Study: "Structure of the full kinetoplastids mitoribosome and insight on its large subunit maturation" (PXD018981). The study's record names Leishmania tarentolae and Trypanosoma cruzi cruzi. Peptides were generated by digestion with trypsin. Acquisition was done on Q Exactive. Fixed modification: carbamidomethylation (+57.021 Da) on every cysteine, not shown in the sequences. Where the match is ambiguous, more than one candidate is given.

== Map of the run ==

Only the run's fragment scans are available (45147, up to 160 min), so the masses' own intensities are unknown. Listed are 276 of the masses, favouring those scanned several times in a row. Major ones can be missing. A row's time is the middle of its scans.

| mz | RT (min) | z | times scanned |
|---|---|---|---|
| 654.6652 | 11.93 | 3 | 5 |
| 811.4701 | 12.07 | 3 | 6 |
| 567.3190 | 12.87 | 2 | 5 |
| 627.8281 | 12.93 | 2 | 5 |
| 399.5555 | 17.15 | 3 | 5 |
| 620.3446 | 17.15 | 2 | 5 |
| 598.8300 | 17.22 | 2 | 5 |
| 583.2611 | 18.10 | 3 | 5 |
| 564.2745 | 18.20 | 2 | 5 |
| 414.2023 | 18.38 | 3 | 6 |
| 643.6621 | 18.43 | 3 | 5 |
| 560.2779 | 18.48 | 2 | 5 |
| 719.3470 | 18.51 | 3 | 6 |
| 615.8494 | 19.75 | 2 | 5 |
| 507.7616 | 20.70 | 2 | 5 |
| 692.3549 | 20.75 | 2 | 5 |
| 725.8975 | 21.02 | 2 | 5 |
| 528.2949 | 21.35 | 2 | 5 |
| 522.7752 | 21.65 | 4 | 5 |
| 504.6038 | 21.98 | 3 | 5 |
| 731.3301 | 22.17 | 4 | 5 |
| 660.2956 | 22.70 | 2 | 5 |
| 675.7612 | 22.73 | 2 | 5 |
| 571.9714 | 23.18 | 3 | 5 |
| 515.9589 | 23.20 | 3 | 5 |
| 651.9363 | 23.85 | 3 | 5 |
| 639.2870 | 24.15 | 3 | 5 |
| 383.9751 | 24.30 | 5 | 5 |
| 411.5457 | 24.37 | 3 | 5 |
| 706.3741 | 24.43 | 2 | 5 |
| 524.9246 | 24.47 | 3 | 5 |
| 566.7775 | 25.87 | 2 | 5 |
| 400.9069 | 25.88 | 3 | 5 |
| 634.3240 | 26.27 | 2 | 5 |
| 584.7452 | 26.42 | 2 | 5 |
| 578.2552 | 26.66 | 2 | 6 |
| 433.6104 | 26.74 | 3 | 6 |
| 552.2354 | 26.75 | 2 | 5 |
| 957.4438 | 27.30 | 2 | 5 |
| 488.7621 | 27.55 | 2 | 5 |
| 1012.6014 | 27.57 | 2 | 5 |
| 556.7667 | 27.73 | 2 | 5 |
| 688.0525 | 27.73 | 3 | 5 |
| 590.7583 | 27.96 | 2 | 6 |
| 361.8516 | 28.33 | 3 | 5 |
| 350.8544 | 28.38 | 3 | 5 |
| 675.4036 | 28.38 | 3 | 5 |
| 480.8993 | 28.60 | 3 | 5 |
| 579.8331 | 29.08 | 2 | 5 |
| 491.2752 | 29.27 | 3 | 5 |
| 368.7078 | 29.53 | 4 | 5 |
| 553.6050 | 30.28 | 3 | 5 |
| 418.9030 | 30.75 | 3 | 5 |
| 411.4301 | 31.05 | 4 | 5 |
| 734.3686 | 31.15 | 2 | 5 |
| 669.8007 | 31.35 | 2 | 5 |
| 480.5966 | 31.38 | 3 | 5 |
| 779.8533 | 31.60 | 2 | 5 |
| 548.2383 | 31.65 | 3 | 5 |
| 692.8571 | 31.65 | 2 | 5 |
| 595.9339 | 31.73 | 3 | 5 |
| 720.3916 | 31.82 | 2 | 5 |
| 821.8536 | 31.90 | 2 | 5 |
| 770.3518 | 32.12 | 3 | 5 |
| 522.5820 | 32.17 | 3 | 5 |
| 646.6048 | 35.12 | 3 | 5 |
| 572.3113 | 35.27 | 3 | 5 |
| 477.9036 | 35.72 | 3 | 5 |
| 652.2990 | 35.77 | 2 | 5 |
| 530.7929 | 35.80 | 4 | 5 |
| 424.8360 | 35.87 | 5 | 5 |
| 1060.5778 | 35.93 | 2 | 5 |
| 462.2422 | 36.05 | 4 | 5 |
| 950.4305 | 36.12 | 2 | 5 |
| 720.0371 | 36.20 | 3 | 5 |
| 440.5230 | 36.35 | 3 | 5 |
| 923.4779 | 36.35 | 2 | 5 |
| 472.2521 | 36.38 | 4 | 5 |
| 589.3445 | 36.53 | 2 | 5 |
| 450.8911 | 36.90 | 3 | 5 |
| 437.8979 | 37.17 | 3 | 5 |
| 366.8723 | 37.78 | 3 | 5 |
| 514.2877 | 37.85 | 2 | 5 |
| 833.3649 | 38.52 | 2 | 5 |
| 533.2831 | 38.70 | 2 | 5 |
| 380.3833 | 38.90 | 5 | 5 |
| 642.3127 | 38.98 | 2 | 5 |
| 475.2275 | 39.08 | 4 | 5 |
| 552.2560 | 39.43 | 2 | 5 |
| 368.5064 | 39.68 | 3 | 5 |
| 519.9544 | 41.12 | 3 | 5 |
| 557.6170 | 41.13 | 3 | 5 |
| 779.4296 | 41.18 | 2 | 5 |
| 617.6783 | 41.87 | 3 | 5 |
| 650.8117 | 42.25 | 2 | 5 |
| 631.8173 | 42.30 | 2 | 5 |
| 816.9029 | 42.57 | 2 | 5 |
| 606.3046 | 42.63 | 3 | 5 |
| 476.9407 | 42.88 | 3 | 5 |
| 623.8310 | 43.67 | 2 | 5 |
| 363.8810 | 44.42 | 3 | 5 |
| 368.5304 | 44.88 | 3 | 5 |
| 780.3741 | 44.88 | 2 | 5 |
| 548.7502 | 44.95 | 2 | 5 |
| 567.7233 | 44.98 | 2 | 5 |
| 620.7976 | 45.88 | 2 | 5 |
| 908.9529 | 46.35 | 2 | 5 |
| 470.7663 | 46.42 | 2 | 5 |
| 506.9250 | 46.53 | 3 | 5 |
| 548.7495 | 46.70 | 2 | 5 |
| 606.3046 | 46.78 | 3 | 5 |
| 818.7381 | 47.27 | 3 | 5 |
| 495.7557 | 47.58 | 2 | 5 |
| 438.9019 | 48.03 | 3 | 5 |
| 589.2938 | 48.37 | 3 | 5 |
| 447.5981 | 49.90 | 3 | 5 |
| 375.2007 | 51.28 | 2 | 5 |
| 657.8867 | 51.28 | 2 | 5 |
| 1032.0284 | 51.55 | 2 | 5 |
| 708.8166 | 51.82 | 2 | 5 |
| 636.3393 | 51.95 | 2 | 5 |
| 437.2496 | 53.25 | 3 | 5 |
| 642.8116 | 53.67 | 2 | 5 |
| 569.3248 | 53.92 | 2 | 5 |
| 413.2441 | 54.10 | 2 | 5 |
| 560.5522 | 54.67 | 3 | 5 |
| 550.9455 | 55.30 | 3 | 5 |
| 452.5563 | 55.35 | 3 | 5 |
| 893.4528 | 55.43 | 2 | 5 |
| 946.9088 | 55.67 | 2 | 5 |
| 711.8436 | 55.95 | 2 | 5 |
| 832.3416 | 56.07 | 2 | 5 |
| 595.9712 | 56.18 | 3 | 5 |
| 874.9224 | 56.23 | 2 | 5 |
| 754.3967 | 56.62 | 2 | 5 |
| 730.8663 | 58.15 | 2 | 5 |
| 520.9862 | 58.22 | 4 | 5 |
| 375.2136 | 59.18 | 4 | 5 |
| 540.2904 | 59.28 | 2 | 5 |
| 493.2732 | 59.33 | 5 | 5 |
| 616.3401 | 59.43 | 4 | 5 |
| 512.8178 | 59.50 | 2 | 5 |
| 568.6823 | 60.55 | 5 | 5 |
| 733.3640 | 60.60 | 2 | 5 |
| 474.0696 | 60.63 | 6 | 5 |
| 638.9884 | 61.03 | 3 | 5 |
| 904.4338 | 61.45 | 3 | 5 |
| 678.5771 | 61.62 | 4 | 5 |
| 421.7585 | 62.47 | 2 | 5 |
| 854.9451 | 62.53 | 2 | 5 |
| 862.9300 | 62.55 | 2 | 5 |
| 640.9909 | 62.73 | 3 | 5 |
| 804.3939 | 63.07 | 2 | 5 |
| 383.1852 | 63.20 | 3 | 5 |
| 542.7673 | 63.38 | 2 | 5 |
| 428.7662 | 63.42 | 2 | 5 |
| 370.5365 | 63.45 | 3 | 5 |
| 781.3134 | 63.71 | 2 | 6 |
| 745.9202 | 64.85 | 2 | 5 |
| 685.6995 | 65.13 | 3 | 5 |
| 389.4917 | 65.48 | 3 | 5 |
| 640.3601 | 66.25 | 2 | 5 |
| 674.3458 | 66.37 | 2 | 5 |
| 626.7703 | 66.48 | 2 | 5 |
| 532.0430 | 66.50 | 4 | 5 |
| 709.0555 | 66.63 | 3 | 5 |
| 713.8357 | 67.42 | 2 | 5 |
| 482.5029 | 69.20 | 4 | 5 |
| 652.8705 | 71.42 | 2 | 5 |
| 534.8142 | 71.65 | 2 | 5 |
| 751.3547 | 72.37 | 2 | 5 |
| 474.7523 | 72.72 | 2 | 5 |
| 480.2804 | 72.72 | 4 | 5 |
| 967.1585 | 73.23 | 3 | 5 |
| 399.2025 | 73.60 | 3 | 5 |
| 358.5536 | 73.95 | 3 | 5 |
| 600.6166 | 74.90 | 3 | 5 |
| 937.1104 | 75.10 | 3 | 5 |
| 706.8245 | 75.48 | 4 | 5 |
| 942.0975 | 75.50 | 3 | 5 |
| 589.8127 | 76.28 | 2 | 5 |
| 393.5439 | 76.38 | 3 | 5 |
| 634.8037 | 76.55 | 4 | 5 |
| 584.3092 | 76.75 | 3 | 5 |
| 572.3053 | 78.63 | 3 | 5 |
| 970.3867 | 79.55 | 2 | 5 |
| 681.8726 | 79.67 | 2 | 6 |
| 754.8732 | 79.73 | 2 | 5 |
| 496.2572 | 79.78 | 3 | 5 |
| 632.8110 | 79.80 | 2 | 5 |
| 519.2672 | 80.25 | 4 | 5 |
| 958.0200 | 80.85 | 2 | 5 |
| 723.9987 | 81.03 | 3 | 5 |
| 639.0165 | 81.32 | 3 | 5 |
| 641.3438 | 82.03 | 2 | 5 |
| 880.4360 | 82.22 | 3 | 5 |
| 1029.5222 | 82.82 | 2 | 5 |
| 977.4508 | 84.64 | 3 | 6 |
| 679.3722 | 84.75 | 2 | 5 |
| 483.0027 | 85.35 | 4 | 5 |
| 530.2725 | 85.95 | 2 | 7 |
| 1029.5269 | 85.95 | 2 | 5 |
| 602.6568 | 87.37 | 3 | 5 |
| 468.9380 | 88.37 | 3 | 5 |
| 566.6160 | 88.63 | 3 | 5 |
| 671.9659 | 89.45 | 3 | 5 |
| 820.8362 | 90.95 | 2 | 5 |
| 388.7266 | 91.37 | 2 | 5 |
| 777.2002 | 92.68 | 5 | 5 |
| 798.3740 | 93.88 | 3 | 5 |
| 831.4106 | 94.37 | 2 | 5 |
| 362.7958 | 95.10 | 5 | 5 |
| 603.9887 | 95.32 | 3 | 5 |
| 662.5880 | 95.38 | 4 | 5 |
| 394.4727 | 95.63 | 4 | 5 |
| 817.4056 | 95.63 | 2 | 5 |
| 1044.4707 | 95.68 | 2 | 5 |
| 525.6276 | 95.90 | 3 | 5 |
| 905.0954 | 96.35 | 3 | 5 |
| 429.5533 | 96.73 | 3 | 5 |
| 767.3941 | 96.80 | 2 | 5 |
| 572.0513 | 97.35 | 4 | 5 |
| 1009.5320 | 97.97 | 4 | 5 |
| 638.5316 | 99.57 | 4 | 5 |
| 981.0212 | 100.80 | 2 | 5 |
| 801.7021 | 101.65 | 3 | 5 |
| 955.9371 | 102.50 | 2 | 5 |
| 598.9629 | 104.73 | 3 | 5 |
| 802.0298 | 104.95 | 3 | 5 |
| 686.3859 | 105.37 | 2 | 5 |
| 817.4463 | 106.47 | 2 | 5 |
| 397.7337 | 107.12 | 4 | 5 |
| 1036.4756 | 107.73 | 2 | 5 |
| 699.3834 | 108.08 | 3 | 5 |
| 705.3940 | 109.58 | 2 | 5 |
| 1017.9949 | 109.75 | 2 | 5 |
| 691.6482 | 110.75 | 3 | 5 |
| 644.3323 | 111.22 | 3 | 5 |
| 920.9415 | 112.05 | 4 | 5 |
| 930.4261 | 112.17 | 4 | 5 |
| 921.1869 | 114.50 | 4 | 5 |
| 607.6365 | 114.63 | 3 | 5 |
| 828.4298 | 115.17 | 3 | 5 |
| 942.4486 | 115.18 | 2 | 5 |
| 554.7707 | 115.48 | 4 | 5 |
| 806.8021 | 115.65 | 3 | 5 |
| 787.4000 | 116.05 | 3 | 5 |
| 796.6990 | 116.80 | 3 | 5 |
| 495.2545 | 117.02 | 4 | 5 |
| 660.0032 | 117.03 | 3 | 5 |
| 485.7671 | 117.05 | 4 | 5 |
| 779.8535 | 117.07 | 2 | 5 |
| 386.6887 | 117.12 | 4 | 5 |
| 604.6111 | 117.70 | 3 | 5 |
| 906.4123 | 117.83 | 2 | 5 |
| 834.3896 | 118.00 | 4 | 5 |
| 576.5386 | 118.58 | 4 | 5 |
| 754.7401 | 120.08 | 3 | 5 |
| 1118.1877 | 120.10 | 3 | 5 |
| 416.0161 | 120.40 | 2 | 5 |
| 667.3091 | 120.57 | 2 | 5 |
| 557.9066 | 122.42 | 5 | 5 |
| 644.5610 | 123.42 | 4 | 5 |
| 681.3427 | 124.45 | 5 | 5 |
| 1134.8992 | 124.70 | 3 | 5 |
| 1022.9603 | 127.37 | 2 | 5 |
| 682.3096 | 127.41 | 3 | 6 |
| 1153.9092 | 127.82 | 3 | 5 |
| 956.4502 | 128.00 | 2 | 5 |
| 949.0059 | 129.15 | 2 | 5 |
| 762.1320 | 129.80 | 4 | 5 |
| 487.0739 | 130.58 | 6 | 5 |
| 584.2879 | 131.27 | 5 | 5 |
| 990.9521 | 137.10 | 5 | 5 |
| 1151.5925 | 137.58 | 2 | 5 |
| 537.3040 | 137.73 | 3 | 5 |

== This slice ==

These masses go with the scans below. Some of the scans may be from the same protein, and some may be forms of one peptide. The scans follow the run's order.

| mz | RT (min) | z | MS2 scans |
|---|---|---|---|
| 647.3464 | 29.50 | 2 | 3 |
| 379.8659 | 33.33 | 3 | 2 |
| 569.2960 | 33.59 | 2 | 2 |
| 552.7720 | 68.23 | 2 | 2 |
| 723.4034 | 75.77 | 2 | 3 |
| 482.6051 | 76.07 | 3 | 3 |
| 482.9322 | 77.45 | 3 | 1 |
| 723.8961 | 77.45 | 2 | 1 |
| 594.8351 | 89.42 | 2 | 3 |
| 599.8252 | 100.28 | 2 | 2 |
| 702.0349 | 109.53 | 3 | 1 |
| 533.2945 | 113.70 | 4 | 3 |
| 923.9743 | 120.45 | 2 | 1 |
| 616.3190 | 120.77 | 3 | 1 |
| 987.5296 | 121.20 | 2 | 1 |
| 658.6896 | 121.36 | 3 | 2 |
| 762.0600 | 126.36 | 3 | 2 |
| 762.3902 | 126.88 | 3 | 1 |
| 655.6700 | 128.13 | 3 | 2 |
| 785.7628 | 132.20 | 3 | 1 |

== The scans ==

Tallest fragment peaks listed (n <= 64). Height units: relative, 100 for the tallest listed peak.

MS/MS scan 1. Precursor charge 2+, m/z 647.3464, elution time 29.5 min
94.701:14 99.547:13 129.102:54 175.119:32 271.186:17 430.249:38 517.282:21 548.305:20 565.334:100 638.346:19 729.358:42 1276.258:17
Labelled peaks: y_1 +R at 175.119 | y_4 +PHR at 565.334 | b_4 at 430.249 | b_5 +S at 517.282 | b_7 +PD at 729.358 | y_4-NH3 at 548.305 | parent-H2O++ at 638.346
Proposed peptide: GMKLSPDPHRR
Match confidence: 90%
Next best: n/a

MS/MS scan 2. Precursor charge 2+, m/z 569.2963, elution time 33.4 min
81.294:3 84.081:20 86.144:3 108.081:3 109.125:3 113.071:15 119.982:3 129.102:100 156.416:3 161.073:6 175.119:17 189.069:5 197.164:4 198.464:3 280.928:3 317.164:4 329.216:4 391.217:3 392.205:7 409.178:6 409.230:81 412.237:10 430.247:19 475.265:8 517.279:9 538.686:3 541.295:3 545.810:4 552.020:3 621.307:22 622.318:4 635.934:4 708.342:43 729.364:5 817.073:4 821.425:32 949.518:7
Against scan 1, this peptide measures about 156.10 Da lighter. The peaks in common include that scan's b_4, b_5, b_7 and y_1. Shifted by that mass: scan 1's y_4 to 409.230 (y_3 here).
Labelled peaks: y_1 +R at 175.119 | y_3 +PH at 409.230 | y_5 +PD at 621.307 | y_6 +S at 708.342 | y_7 +L at 821.425 | y_8 +K at 949.518 | y_8++ at 475.265 | b_2 +GM at 189.069 | b_3 +K at 317.164 | b_4 +L at 430.247 | b_5 +S at 517.279 | b_7 +PD at 729.364 | y_3-H2O at 391.217 | y_3-NH3 at 392.205 | b_4-H2O at 412.237 | a_2 at 161.073 | int KLS at 329.216 | immonium K-NH3 at 84.081
Proposed peptide: GMKLSPDPHR
Match confidence: 99%
Next best: n/a

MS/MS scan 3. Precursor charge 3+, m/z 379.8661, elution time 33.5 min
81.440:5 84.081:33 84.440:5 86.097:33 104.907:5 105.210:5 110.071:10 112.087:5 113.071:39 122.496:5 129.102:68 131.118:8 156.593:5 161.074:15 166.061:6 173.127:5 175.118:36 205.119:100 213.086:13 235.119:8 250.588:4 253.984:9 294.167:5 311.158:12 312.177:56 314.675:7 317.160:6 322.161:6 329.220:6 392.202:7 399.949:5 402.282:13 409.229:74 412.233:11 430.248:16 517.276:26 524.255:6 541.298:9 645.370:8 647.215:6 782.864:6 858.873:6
Same neutral mass as scan 2, in a different charge state and at about the same time. Shared peaks include scan 2's b_3, b_4, b_5, y_1 and y_3.
Labelled peaks: y_1 +R at 175.118 | y_2 +H at 312.177 | y_2++ at 156.593 | y_3 +P at 409.229 | y_3++ at 205.119 | y_4 +D at 524.255 | y_5++ +P at 311.158 | b_3 +GMK at 317.160 | b_4 +L at 430.248 | b_5 +S at 517.276 | y_2-H2O at 294.167 | y_3-NH3 at 392.202 | b_4-H2O at 412.233 | a_2 at 161.074 | int PD at 213.086 | int PH at 235.119 | int KLS at 329.220 | immonium K-NH3 at 84.081 | immonium L/I at 86.097 | immonium H at 110.071 | immonium R-NH3 at 112.087
Proposed peptide: GMKLSPDPHR
Match confidence: 99%
Next best: n/a

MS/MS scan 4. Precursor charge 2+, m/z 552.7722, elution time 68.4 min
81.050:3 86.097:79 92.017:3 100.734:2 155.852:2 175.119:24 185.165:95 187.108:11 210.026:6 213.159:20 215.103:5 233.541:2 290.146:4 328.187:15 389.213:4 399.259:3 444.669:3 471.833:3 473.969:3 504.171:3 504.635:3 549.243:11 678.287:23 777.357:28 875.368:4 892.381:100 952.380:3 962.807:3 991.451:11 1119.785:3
Labelled peaks: y_1 +R at 175.119 | y_2 +D at 290.146 | y_3 +V at 389.213 | y_4 +C at 549.243 | y_5 +E at 678.287 | y_6 +V at 777.357 | y_7 +D at 892.381 | y_8 +V at 991.451 | b_2 +LV at 213.159 | b_3 +D at 328.187 | a_2 at 185.165 | int VD-CO at 187.108 | int VD at 215.103 | immonium L/I at 86.097
Proposed peptide: LVDVECVDR
Match confidence: 99%
Next best: n/a

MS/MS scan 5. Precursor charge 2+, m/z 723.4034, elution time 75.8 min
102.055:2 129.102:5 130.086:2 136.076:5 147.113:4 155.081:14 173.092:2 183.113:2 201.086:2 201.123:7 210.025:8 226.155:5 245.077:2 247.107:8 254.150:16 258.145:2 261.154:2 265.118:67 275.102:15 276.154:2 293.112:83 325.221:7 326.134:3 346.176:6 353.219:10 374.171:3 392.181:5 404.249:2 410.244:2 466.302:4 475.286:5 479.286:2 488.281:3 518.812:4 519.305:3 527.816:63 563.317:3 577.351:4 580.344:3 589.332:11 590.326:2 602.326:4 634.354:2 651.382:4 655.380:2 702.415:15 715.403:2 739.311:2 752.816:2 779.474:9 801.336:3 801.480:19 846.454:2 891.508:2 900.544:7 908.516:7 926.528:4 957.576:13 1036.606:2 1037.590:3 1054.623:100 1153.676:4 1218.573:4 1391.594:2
Labelled peaks: y_1 +K at 147.113 | y_2 +E at 276.154 | y_3 +K at 404.249 | y_4 +A at 475.286 | y_5 +N at 589.332 | y_6 +L at 702.415 | y_7 +V at 801.480 | y_8 +V at 900.544 | y_9 +G at 957.576 | y_9++ at 479.286 | y_10 +P at 1054.623 | y_10++ at 527.816 | y_11 +V at 1153.676 | y_11++ at 577.351 | b_2 +EY at 293.112 | b_3 +V at 392.181 | y_1-H2O at 129.102 | y_1-NH3 at 130.086 | y_2-H2O at 258.145 | y_10-H2O at 1036.606 | y_10-NH3 at 1037.590 | y_10-H2O++ at 518.812 | y_10-NH3++ at 519.305 | b_2-H2O at 275.102 | b_3-H2O at 374.171 | a_1 at 102.055 | a_2 at 265.118 | int PG at 155.081 | int VPG at 254.150 | int VPGV at 353.219 | int PGVVL at 466.302 | int PGVVLN at 580.344 | immonium Y at 136.076
Proposed peptide: EYVPGVVLNAKEK
Match confidence: 99%
Next best: n/a

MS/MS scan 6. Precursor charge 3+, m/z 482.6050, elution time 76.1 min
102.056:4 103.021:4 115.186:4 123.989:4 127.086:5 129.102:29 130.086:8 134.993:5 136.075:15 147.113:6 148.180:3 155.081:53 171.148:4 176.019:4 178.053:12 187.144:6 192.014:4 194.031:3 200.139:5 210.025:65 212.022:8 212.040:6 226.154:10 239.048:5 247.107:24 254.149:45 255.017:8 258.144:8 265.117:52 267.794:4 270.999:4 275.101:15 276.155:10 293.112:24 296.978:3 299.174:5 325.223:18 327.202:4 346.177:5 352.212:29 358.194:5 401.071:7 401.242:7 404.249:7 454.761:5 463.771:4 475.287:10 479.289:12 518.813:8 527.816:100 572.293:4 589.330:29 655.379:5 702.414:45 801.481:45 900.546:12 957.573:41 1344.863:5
The same neutral mass as scan 5, at another charge and at about the same time. Shared peaks include that scan's y_4, y_5, y_6, y_7, y_8, y_9, y_9++ and y_10++.
Labelled peaks: y_1 +K at 147.113 | y_2 +E at 276.155 | y_3 +K at 404.249 | y_4 +A at 475.287 | y_5 +N at 589.330 | y_6 +L at 702.414 | y_7 +V at 801.481 | y_7++ at 401.242 | y_8 +V at 900.546 | y_9 +G at 957.573 | y_9++ at 479.289 | y_10++ +P at 527.816 | y_10+++ at 352.212 | b_2 +EY at 293.112 | y_1-H2O at 129.102 | y_1-NH3 at 130.086 | y_2-H2O at 258.144 | y_10-H2O++ at 518.813 | b_2-H2O at 275.101 | a_1 at 102.056 | a_2 at 265.117 | int PG-CO at 127.086 | int PG at 155.081 | int AK at 200.139 | int VPG at 254.149 | int VLN at 327.202 | immonium Y at 136.075
Proposed peptide: EYVPGVVLNAKEK
Match confidence: 99%
Next best: n/a

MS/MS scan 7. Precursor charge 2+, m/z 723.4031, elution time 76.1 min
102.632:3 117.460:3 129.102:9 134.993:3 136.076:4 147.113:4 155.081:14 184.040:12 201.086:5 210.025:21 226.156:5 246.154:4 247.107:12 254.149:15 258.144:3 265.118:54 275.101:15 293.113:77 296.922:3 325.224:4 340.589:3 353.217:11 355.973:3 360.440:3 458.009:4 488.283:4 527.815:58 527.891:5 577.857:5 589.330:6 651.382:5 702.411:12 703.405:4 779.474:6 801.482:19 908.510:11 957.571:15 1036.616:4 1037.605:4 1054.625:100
Same precursor as scan 5 and at about the same time. Recurring here: that scan's b_2, y_1, y_5, y_6, y_7, y_9, y_10 and y_10++.
Labelled peaks: y_1 +K at 147.113 | y_5 at 589.330 | y_6 +L at 702.411 | y_7 +V at 801.482 | y_9 +GV at 957.571 | y_10 +P at 1054.625 | y_10++ at 527.815 | b_2 +EY at 293.113 | y_1-H2O at 129.102 | y_2-H2O at 258.144 | y_10-H2O at 1036.616 | y_10-NH3 at 1037.605 | b_2-H2O at 275.101 | a_2 at 265.118 | int PG at 155.081 | int VPG at 254.149 | int VPGV at 353.217 | immonium Y at 136.076
Proposed peptide: EYVPGVVLNAKEK
Match confidence: 99%
Next best: n/a

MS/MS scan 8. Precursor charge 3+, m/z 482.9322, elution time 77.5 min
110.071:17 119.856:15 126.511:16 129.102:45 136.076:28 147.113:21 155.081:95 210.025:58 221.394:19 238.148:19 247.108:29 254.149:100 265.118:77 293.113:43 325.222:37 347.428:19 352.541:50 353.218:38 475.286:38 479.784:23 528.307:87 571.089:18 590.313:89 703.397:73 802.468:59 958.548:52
Relative to scan 6, the neutral mass is about 0.98 Da heavier. The peaks in common include scan 6's b_2, y_1 and y_4. Shifted by that mass, divided by the ion's charge: that scan's y_5 to 590.313, y_6 to 703.397, y_7 to 802.468, y_9 to 958.548, y_9++ to 479.784.
Labelled peaks: y_1 +K at 147.113 | y_4 +AKE at 475.286 | y_4++ at 238.148 | y_5 +N(+0.98) at 590.313 | y_6 +L at 703.397 | y_7 +V at 802.468 | y_9 +GV at 958.548 | y_9++ at 479.784 | y_10++ +P at 528.307 | y_10+++ at 352.541 | b_2 +EY at 293.113 | y_1-H2O at 129.102 | a_2 at 265.118 | int PG at 155.081 | int VPG at 254.149 | int VPGV at 353.218 | immonium Y at 136.076
Proposed peptide: EYVPGVVLN(+0.98)AKEK
Match confidence: 99%
Next best: n/a

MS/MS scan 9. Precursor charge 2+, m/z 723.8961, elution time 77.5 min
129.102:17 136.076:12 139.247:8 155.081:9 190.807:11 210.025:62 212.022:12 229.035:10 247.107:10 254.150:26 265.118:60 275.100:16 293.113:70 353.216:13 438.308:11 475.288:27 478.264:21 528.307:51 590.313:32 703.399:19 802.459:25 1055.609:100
Same neutral mass as scan 8, at another charge and at about the same time. Recurring here: that scan's b_2, y_4, y_5, y_6, y_7 and y_10++.
Labelled peaks: y_4 at 475.288 | y_5 +N(+0.98) at 590.313 | y_6 +L at 703.399 | y_7 +V at 802.459 | y_10 +PGV at 1055.609 | y_10++ at 528.307 | b_2 +EY at 293.113 | y_1-H2O at 129.102 | b_2-H2O at 275.100 | a_2 at 265.118 | int PG at 155.081 | int VPG at 254.150 | int VPGV at 353.216 | immonium Y at 136.076
Proposed peptide: EYVPGVVLN(+0.98)AKEK
Match confidence: 99%
Next best: n/a

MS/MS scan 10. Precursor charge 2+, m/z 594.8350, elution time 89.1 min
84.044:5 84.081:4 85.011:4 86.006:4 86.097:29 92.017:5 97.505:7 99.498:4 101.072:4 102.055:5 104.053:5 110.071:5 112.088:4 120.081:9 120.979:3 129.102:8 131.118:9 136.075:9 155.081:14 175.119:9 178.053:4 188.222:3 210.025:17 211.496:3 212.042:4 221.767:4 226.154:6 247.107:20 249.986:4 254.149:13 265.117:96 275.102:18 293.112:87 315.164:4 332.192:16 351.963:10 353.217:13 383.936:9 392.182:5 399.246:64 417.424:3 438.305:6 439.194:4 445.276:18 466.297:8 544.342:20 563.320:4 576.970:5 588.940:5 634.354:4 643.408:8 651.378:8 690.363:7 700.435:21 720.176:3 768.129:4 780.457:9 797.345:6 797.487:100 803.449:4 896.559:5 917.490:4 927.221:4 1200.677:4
Relative to scan 7, the neutral mass is about 257.14 Da lighter. Shared peaks include that scan's b_2. Shifted by that mass: that scan's y_5 to 332.192 (y_3 here), y_6 to 445.276 (y_4 here), y_7 to 544.342 (y_5 here), y_9 to 700.435 (y_7 here), y_10 to 797.487 (y_8 here).
Labelled peaks: y_3 +NAK at 332.192 | y_4 +L at 445.276 | y_5 +V at 544.342 | y_6 +V at 643.408 | y_7 +G at 700.435 | y_8 +P at 797.487 | y_8++ at 399.246 | y_9 +V at 896.559 | b_2 +EY at 293.112 | b_3 +V at 392.182 | y_1-H2O at 129.102 | y_3-NH3 at 315.164 | y_8-NH3 at 780.457 | b_2-H2O at 275.102 | a_1 at 102.055 | a_2 at 265.117 | int PG at 155.081 | int VPG at 254.149 | int VPGV at 353.217 | immonium E-H2O at 84.044 | immonium K-NH3 at 84.081 | immonium L/I at 86.097 | immonium Y at 136.075
Proposed peptide: EYVPGVVLNAK
Match confidence: 99%
Next best: n/a

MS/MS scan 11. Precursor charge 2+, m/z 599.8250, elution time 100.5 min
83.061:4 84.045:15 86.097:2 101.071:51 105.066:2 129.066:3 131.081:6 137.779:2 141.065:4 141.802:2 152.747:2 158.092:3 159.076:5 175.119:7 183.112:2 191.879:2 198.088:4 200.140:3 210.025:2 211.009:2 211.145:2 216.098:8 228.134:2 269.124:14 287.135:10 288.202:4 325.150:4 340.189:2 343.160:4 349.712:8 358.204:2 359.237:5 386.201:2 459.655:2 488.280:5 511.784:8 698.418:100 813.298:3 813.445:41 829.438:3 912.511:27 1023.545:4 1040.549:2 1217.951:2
Labelled peaks: y_1 +R at 175.119 | y_2 +L at 288.202 | y_3 +A at 359.237 | y_4 +E at 488.280 | y_6 +PL at 698.418 | y_6++ at 349.712 | y_7 +D at 813.445 | y_8 +V at 912.511 | b_2 +AS at 159.076 | b_3 +Q at 287.135 | b_4 +V at 386.201 | y_1-NH3 at 158.092 | y_9-NH3 at 1023.545 | y_9-H2O++ at 511.784 | b_2-H2O at 141.065 | b_3-H2O at 269.124 | a_2 at 131.081 | a_4 at 358.204 | int SQ-H2O at 198.088 | int QV-CO at 200.140 | int PL at 211.145 | int SQ at 216.098 | int QV at 228.134 | int QVD at 343.160 | immonium E-H2O at 84.045 | immonium L/I at 86.097 | immonium Q at 101.071
Proposed peptide: ASQVDPLEALR
Match confidence: 99%
Next best: n/a

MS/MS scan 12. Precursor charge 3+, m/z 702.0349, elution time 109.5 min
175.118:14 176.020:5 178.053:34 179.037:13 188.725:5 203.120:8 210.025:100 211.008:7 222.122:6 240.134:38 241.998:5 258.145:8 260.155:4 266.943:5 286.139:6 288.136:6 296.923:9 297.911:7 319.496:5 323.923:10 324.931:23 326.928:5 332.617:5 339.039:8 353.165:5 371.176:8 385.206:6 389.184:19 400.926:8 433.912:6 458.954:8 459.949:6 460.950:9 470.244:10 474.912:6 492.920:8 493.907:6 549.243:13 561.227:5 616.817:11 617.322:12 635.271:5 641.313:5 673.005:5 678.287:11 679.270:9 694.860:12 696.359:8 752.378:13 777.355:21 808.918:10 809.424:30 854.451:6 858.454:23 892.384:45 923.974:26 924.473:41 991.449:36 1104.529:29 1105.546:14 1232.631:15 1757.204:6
Relative to scan 4, the neutral mass is about 999.55 Da heavier. Recurring here: scan 4's y_1, y_4, y_5, y_6, y_7 and y_8.
Labelled peaks: y_1 +R at 175.118 | y_4 +CVD at 549.243 | y_5 +E at 678.287 | y_6 +V at 777.355 | y_7 +D at 892.384 | y_8 +V at 991.449 | y_9 +L at 1104.529 | y_10 +K at 1232.631 | y_10++ at 616.817 | y_12++ +GV at 694.860 | y_13++ +D at 752.378 | y_14++ +L at 808.918 | y_16++ +MV at 923.974 | b_2 +EK at 258.145 | b_3 +M at 389.184 | b_2-H2O at 240.134 | b_3-H2O at 371.176 | b_4-H2O at 470.244 | b_8-H2O at 854.451 | parent-NH3+++ at 696.359 | int LDG at 286.139 | int VLDG at 385.206 | y_10++ isotope at 617.322 | y_16++ isotope at 924.473
Proposed peptide: EKMVLDGVKLVDVECVDR
Match confidence: 90%
Next best: n/a

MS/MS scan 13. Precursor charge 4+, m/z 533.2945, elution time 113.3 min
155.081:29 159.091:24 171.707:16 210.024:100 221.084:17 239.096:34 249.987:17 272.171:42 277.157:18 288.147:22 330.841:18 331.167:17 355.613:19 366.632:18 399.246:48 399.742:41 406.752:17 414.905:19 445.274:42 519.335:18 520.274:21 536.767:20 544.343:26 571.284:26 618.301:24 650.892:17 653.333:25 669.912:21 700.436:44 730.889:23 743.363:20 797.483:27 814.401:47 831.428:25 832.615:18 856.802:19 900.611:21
Against scan 10, this peptide measures about 941.49 Da heavier. The peaks in common include that scan's y_4, y_5, y_7, y_8 and y_8++.
Labelled peaks: y_4 at 445.274 | y_5 +V at 544.343 | y_7 +GV at 700.436 | y_8 +P at 797.483 | y_8++ at 399.246 | b_2 +RM at 288.147 | b_4 +PW at 571.284 | b_6 +TA at 743.363 | b_7 +A at 814.401 | int KEYV at 520.274 | immonium W at 159.091
Proposed peptide: RMPWTAAKEYVPGVVLNAK
Match confidence: 90%
Next best: n/a

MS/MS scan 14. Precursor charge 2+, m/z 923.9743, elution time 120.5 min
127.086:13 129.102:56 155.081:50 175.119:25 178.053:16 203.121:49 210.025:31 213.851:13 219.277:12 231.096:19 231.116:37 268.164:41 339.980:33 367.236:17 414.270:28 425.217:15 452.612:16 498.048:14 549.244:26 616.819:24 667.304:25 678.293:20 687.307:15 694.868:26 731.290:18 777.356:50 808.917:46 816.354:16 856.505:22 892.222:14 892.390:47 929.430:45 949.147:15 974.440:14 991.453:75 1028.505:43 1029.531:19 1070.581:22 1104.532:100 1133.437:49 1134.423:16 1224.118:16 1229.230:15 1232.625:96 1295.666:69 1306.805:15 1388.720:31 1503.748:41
Relative to scan 12, the neutral mass is about 257.15 Da lighter. Recurring here: scan 12's y_6, y_7, y_8, y_9, y_10, y_10++, y_12++ and y_14++.
Labelled peaks: y_1 +R at 175.119 | y_4 +CVD at 549.244 | y_5 +E at 678.293 | y_6 +V at 777.356 | y_7 +D at 892.390 | y_8 +V at 991.453 | y_9 +L at 1104.532 | y_10 +K at 1232.625 | y_10++ at 616.819 | y_12 +GV at 1388.720 | y_12++ at 694.868 | y_13 +D at 1503.748 | y_14++ +L at 808.917 | b_2 +MV at 231.116 | b_8 at 856.505 | b_10 +VD at 1070.581 | y_8-NH3 at 974.440 | a_2 at 203.121
Proposed peptide: MVLDGVKLVDVECVDR
Match confidence: 99%
Next best: n/a

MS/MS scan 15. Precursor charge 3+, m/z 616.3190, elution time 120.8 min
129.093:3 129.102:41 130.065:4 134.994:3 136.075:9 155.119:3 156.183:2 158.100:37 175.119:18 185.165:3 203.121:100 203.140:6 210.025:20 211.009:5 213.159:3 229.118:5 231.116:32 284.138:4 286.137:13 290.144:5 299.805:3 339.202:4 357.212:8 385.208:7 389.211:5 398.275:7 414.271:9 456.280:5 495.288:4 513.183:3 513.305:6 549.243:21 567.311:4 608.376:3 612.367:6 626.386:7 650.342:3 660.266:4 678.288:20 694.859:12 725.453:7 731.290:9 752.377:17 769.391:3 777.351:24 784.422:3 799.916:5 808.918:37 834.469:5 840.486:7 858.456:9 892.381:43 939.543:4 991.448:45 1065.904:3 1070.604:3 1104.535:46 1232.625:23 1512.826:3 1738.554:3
Same neutral mass as scan 14, in a different charge state and at about the same time. Shared peaks include scan 14's y_5, y_6, y_7, y_8, y_9, y_10, y_12++ and y_14++.
Labelled peaks: y_1 +R at 175.119 | y_2 +D at 290.144 | y_3 +V at 389.211 | y_4 +C at 549.243 | y_5 +E at 678.288 | y_6 +V at 777.351 | y_7 +D at 892.381 | y_8 +V at 991.448 | y_9 +L at 1104.535 | y_10 +K at 1232.625 | y_12++ +GV at 694.859 | y_13++ +D at 752.377 | y_14++ +L at 808.918 | y_15++ +V at 858.456 | b_2 +MV at 231.116 | y_5-H2O at 660.266 | y_14-H2O++ at 799.916 | a_2 at 203.121 | int VL-CO at 185.165 | int VL at 213.159 | int LD at 229.118 | int LDG at 286.137 | int VLDG at 385.208 | int GVKL at 398.275 | int KLVD at 456.280
Proposed peptide: MVLDGVKLVDVECVDR
Match confidence: 99%
Next best: n/a

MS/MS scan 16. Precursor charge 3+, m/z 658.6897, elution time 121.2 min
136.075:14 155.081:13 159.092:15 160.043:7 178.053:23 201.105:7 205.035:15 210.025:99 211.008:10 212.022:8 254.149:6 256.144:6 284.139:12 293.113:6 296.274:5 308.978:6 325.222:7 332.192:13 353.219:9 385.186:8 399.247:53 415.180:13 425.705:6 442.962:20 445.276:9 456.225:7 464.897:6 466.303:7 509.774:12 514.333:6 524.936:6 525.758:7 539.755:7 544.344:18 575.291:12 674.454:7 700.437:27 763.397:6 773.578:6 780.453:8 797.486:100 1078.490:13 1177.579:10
Against scan 13, the neutral mass is about 156.10 Da lighter. The peaks in common include that scan's y_4, y_5, y_7, y_8 and y_8++. Shifted by that mass: that scan's b_4 to 415.180 (b_3 here).
Labelled peaks: y_3 +NAK at 332.192 | y_4 +L at 445.276 | y_5 +V at 544.344 | y_7 +GV at 700.437 | y_8 +P at 797.486 | y_8++ at 399.247 | y_15++ at 780.453 | b_3 +MPW at 415.180 | b_9 at 1078.490 | b_9++ at 539.755 | b_10 +V at 1177.579 | b_7-NH3++ at 385.186 | a_2 at 201.105 | int PG at 155.081 | int VPG at 254.149 | int PW-CO at 256.144 | int PW at 284.139 | int EY at 293.113 | int VPGV at 353.219 | int PWTA at 456.225 | int PGVVL at 466.303 | immonium Y at 136.075 | immonium W at 159.092
Proposed peptide: MPWTAAKEYVPGVVLNAK
Match confidence: 90%
Next best: n/a

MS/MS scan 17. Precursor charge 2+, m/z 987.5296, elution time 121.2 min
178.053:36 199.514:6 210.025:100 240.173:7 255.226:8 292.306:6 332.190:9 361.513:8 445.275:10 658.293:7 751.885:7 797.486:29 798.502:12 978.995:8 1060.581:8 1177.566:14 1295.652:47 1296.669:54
The same neutral mass as scan 16, at another charge and at about the same time. Shared peaks include that scan's b_10, y_3, y_4 and y_8.
Labelled peaks: y_3 +NAK at 332.190 | y_4 +L at 445.275 | y_8 at 797.486 | b_6 at 658.293 | b_10 at 1177.566 | parent-NH3++ at 978.995
Proposed peptide: MPWTAAKEYVPGVVLNAK
Match confidence: 60%
Next best: n/a

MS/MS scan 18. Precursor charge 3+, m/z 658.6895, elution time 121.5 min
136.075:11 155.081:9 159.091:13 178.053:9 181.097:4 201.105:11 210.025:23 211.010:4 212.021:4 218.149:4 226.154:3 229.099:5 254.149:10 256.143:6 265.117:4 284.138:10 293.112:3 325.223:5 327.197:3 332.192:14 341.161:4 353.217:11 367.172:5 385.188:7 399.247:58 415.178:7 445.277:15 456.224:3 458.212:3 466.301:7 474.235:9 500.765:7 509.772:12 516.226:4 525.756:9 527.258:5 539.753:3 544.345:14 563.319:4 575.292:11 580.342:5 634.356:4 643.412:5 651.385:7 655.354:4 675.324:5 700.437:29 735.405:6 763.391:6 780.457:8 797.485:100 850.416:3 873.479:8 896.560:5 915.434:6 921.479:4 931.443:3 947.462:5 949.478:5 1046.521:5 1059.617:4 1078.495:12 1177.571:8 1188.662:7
The same precursor as scan 16 and at about the same time. The peaks in common include that scan's b_9++, b_10, y_3, y_4, y_5, y_7, y_8 and y_8++.
Labelled peaks: y_2 +AK at 218.149 | y_3 +N at 332.192 | y_4 +L at 445.277 | y_5 +V at 544.345 | y_6 +V at 643.412 | y_7 +G at 700.437 | y_8 +P at 797.485 | y_8++ at 399.247 | y_9 +V at 896.560 | y_10 +Y at 1059.617 | y_11 +E at 1188.662 | y_16++ at 873.479 | b_2 +MP at 229.099 | b_3 +W at 415.178 | b_4 +T at 516.226 | b_8 at 915.434 | b_9 +Y at 1078.495 | b_9++ at 539.753 | b_10 +V at 1177.571 | b_7-NH3++ at 385.188 | a_2 at 201.105 | int PG at 155.081 | int VPG at 254.149 | int PW-CO at 256.143 | int EY-CO at 265.117 | int PW at 284.138 | int EY at 293.112 | int VPGV at 353.217 | int PWTA at 456.224 | int PGVVL at 466.301 | int PWTAA at 527.258 | int PGVVLN at 580.342 | int PWTAAK at 655.354 | immonium Y at 136.075 | immonium W at 159.091
Proposed peptide: MPWTAAKEYVPGVVLNAK
Match confidence: 99%
Next best: n/a

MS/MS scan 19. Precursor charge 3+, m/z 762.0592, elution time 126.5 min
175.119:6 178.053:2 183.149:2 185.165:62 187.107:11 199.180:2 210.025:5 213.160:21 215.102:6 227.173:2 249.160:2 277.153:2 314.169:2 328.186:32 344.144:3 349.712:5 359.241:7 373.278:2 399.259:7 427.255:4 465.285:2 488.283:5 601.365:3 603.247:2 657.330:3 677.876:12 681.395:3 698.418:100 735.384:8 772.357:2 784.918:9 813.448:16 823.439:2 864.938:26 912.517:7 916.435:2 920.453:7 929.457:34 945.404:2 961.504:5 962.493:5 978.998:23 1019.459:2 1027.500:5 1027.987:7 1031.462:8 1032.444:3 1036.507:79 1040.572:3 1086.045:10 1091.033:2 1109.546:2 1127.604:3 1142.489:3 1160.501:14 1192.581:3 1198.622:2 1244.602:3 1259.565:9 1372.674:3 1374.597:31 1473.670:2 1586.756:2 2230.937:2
Against scan 11, the neutral mass is about 1085.52 Da heavier. Shared peaks include scan 11's y_1, y_3, y_4, y_6, y_6++, y_7 and y_8. Moved by the same mass: that scan's b_2 to 1244.602 (b_11 here).
Labelled peaks: y_1 +R at 175.119 | y_3 +AL at 359.241 | y_4 +E at 488.283 | y_5 +L at 601.365 | y_6 +P at 698.418 | y_6++ at 349.712 | y_7 +D at 813.448 | y_8 +V at 912.517 | y_9 +Q at 1040.572 | y_10 +S at 1127.604 | y_12++ +RA at 677.876 | y_13++ +D at 735.384 | y_14++ +V at 784.918 | y_15++ +C at 864.938 | y_16++ +E at 929.457 | y_17++ +V at 978.998 | y_18++ +D at 1036.507 | y_19++ +V at 1086.045 | b_2 +LV at 213.160 | b_3 +D at 328.186 | b_4 +V at 427.255 | b_11 at 1244.602 | b_14 +QVD at 1586.756 | y_6-NH3 at 681.395 | y_16-H2O++ at 920.453 | y_18-H2O++ at 1027.500 | y_18-NH3++ at 1027.987 | a_2 at 185.165 | a_4 at 399.259 | int VD-CO at 187.107 | int VD at 215.102 | int VDV at 314.169 | int DVE at 344.144
Proposed peptide: LVDVECVDRASQVDPLEALR
Match confidence: 99%
Next best: n/a

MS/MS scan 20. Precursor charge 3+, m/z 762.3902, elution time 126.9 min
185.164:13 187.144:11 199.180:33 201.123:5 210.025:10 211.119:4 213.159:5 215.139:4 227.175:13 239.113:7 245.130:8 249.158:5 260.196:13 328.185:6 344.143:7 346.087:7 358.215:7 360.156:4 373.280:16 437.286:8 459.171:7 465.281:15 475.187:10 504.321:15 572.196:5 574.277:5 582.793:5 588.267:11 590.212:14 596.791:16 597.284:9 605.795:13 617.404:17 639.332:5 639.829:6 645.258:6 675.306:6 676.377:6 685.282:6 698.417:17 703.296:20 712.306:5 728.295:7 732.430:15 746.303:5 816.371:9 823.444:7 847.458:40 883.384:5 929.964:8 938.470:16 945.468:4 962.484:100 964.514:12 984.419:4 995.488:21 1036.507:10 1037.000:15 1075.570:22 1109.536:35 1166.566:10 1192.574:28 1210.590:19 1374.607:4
Labelled peaks: y_6 at 698.417 | y_18++ at 1036.507 | b_2 +LV at 213.159 | b_3 +D at 328.185 | a_2 at 185.164
Proposed peptide: LVDVECVDRASQVDPLEALR at M+1
Match confidence: 25%
Next best: LVDVECVDRASQ(+0.98)VDPLEALR, 10%

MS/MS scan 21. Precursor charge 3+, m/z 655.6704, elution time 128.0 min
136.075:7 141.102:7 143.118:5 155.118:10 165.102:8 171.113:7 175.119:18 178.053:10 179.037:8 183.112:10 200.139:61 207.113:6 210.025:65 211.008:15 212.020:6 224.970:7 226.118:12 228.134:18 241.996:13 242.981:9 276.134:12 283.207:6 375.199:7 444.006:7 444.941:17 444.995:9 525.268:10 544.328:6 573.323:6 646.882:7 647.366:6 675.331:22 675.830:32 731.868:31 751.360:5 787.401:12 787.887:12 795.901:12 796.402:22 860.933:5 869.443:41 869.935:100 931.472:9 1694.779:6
Labelled peaks: y_1 +R at 175.119 | y_5 at 573.323 | y_12++ at 675.331 | y_13++ +L at 731.868 | y_14++ +Q at 795.901 | y_15++ +F at 869.443 | b_2 +NI at 228.134 | b_3 +F at 375.199 | y_14-NH3++ at 787.401 | y_15-NH3++ at 860.933 | a_2 at 200.139 | y_12++ isotope at 675.830 | y_14++ isotope at 796.402
Proposed peptide: NIFQLASQVEFDGRGQR
Match confidence: 90%
Next best: n/a

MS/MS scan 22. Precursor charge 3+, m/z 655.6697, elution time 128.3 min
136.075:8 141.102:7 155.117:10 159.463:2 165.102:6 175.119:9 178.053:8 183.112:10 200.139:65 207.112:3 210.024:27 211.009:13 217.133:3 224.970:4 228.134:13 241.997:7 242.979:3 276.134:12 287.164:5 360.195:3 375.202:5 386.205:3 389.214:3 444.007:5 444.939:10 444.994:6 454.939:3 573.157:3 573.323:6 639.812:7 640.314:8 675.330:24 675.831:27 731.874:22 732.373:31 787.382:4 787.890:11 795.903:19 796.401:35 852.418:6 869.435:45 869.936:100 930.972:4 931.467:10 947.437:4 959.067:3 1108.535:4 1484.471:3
The same precursor as scan 21 and at about the same time. The peaks in common include scan 21's b_2, b_3, y_1, y_5, y_12++, y_13++, y_14++ and y_15++.
Labelled peaks: y_1 +R at 175.119 | y_3 +GQ at 360.195 | y_5 +GR at 573.323 | y_5++ at 287.164 | y_11++ at 639.812 | y_12++ +A at 675.330 | y_13++ +L at 731.874 | y_14++ +Q at 795.903 | y_15++ +F at 869.435 | b_2 +NI at 228.134 | b_3 +F at 375.202 | y_8-NH3 at 947.437 | y_14-NH3++ at 787.382 | a_2 at 200.139 | int ASQV at 386.205 | y_11++ isotope at 640.314 | y_12++ isotope at 675.831 | y_13++ isotope at 732.373 | y_14++ isotope at 796.401
Proposed peptide: NIFQLASQVEFDGRGQR
Match confidence: 99%
Next best: n/a

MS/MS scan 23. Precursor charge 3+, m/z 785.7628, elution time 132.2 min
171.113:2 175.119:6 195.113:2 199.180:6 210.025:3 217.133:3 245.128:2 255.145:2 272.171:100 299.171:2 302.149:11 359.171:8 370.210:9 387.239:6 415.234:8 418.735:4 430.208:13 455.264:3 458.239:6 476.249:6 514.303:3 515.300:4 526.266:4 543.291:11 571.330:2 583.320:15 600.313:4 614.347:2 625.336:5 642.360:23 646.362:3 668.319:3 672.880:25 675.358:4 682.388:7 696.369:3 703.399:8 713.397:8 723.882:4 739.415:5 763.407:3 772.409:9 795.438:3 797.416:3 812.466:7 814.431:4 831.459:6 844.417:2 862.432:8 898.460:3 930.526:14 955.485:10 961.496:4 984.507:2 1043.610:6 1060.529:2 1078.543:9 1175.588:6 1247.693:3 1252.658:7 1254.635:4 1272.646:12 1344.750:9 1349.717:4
Labelled peaks: y_1 +R at 175.119 | y_2 +P at 272.171 | y_5 +PVD at 583.320 | y_6 +V at 682.388 | y_7 +D at 797.416 | y_8 +T at 898.460 | y_9 +G at 955.485 | y_12 +PSI at 1252.658 | y_13 +P at 1349.717 | y_13++ at 675.358 | y_14++ +P at 723.882 | y_15++ +P at 772.409 | b_2 +AV at 171.113 | b_4 +PF at 415.234 | b_6 +NA at 600.313 | b_7 +I at 713.397 | b_8 +V at 812.466 | y_2-NH3 at 255.145 | y_15-H2O++ at 763.407 | b_7-NH3 at 696.369 | b_8-NH3 at 795.438 | a_4 at 387.239 | int PP at 195.113 | int PF-CO at 217.133 | int PF at 245.128 | int NAI at 299.171 | int PFN at 359.171 | int PFNA at 430.208 | int VPFN at 458.239 | int PPPPS at 476.249 | int PFNAI at 543.291 | int PFNAIV at 642.360
Proposed peptide: AVPFNAIVPPPPSIGTDVPVDPR
Match confidence: 99%
Next best: n/a
Probable second peptide in the scan: IIPGFIVQGGDILTK (2+, m/z 785.96): y_7 at 703.399 | y_8 at 831.459 | y_9 at 930.526 | y_10 at 1043.610 | y_12 at 1247.693 | y_13 at 1344.750

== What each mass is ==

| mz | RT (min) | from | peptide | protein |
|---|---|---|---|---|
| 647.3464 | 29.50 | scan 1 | GMKLSPDPHRR | Trafficking protein particle complex subunit (A0A2V2WI27) |
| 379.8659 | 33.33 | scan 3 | GMKLSPDPHR | Trafficking protein particle complex subunit (A0A2V2WI27) |
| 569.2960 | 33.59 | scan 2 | GMKLSPDPHR | Trafficking protein particle complex subunit (A0A2V2WI27) |
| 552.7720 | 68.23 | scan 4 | LVDVECVDR | Trafficking protein particle complex subunit (A0A2V2WI27) |
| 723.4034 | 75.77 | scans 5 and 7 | EYVPGVVLNAKEK | Trafficking protein particle complex subunit (A0A2V2WI27) |
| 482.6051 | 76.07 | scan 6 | EYVPGVVLNAKEK | Trafficking protein particle complex subunit (A0A2V2WI27) |
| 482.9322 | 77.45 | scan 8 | EYVPGVVLN(+0.98)AKEK | Trafficking protein particle complex subunit (A0A2V2WI27) |
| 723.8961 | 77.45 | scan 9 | EYVPGVVLN(+0.98)AKEK | Trafficking protein particle complex subunit (A0A2V2WI27) |
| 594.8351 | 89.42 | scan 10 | EYVPGVVLNAK | Trafficking protein particle complex subunit (A0A2V2WI27) |
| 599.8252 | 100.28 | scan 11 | ASQVDPLEALR | Trafficking protein particle complex subunit (A0A2V2WI27) |
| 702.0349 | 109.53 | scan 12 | EKMVLDGVKLVDVECVDR | Trafficking protein particle complex subunit (A0A2V2WI27) |
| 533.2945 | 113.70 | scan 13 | RMPWTAAKEYVPGVVLNAK | Trafficking protein particle complex subunit (A0A2V2WI27) |
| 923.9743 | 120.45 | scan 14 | MVLDGVKLVDVECVDR | Trafficking protein particle complex subunit (A0A2V2WI27) |
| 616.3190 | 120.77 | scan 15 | MVLDGVKLVDVECVDR | Trafficking protein particle complex subunit (A0A2V2WI27) |
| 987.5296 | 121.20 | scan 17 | MPWTAAKEYVPGVVLNAK (uncertain) | Trafficking protein particle complex subunit (A0A2V2WI27), if the peptide is right |
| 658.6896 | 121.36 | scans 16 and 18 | MPWTAAKEYVPGVVLNAK | Trafficking protein particle complex subunit (A0A2V2WI27) |
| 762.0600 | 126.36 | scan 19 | LVDVECVDRASQVDPLEALR | Trafficking protein particle complex subunit (A0A2V2WI27) |
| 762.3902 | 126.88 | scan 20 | LVDVECVDRASQVDPLEALR at M+1 (only a guess) | Trafficking protein particle complex subunit (A0A2V2WI27), if the peptide is right |
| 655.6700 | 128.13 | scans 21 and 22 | NIFQLASQVEFDGRGQR | Trafficking protein particle complex subunit (A0A2V2WI27) |
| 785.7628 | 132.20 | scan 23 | AVPFNAIVPPPPSIGTDVPVDPR | Trafficking protein particle complex subunit (A0A2V2WI27) |

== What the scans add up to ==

- Scans 1, 2, 3, 4, 5, 6, 7, 8, 9, 10, 11, 12, 13, 14, 15, 16, 18, 19, 21, 22 and 23: 13 peptides of Trafficking protein particle complex subunit (C3747_97g160, A0A2V2WI27, Trypanosoma cruzi). These scans cover residues 26-84, 99-115 and 180-202 of its 256 residues. Scans 17 and 20 may belong here too.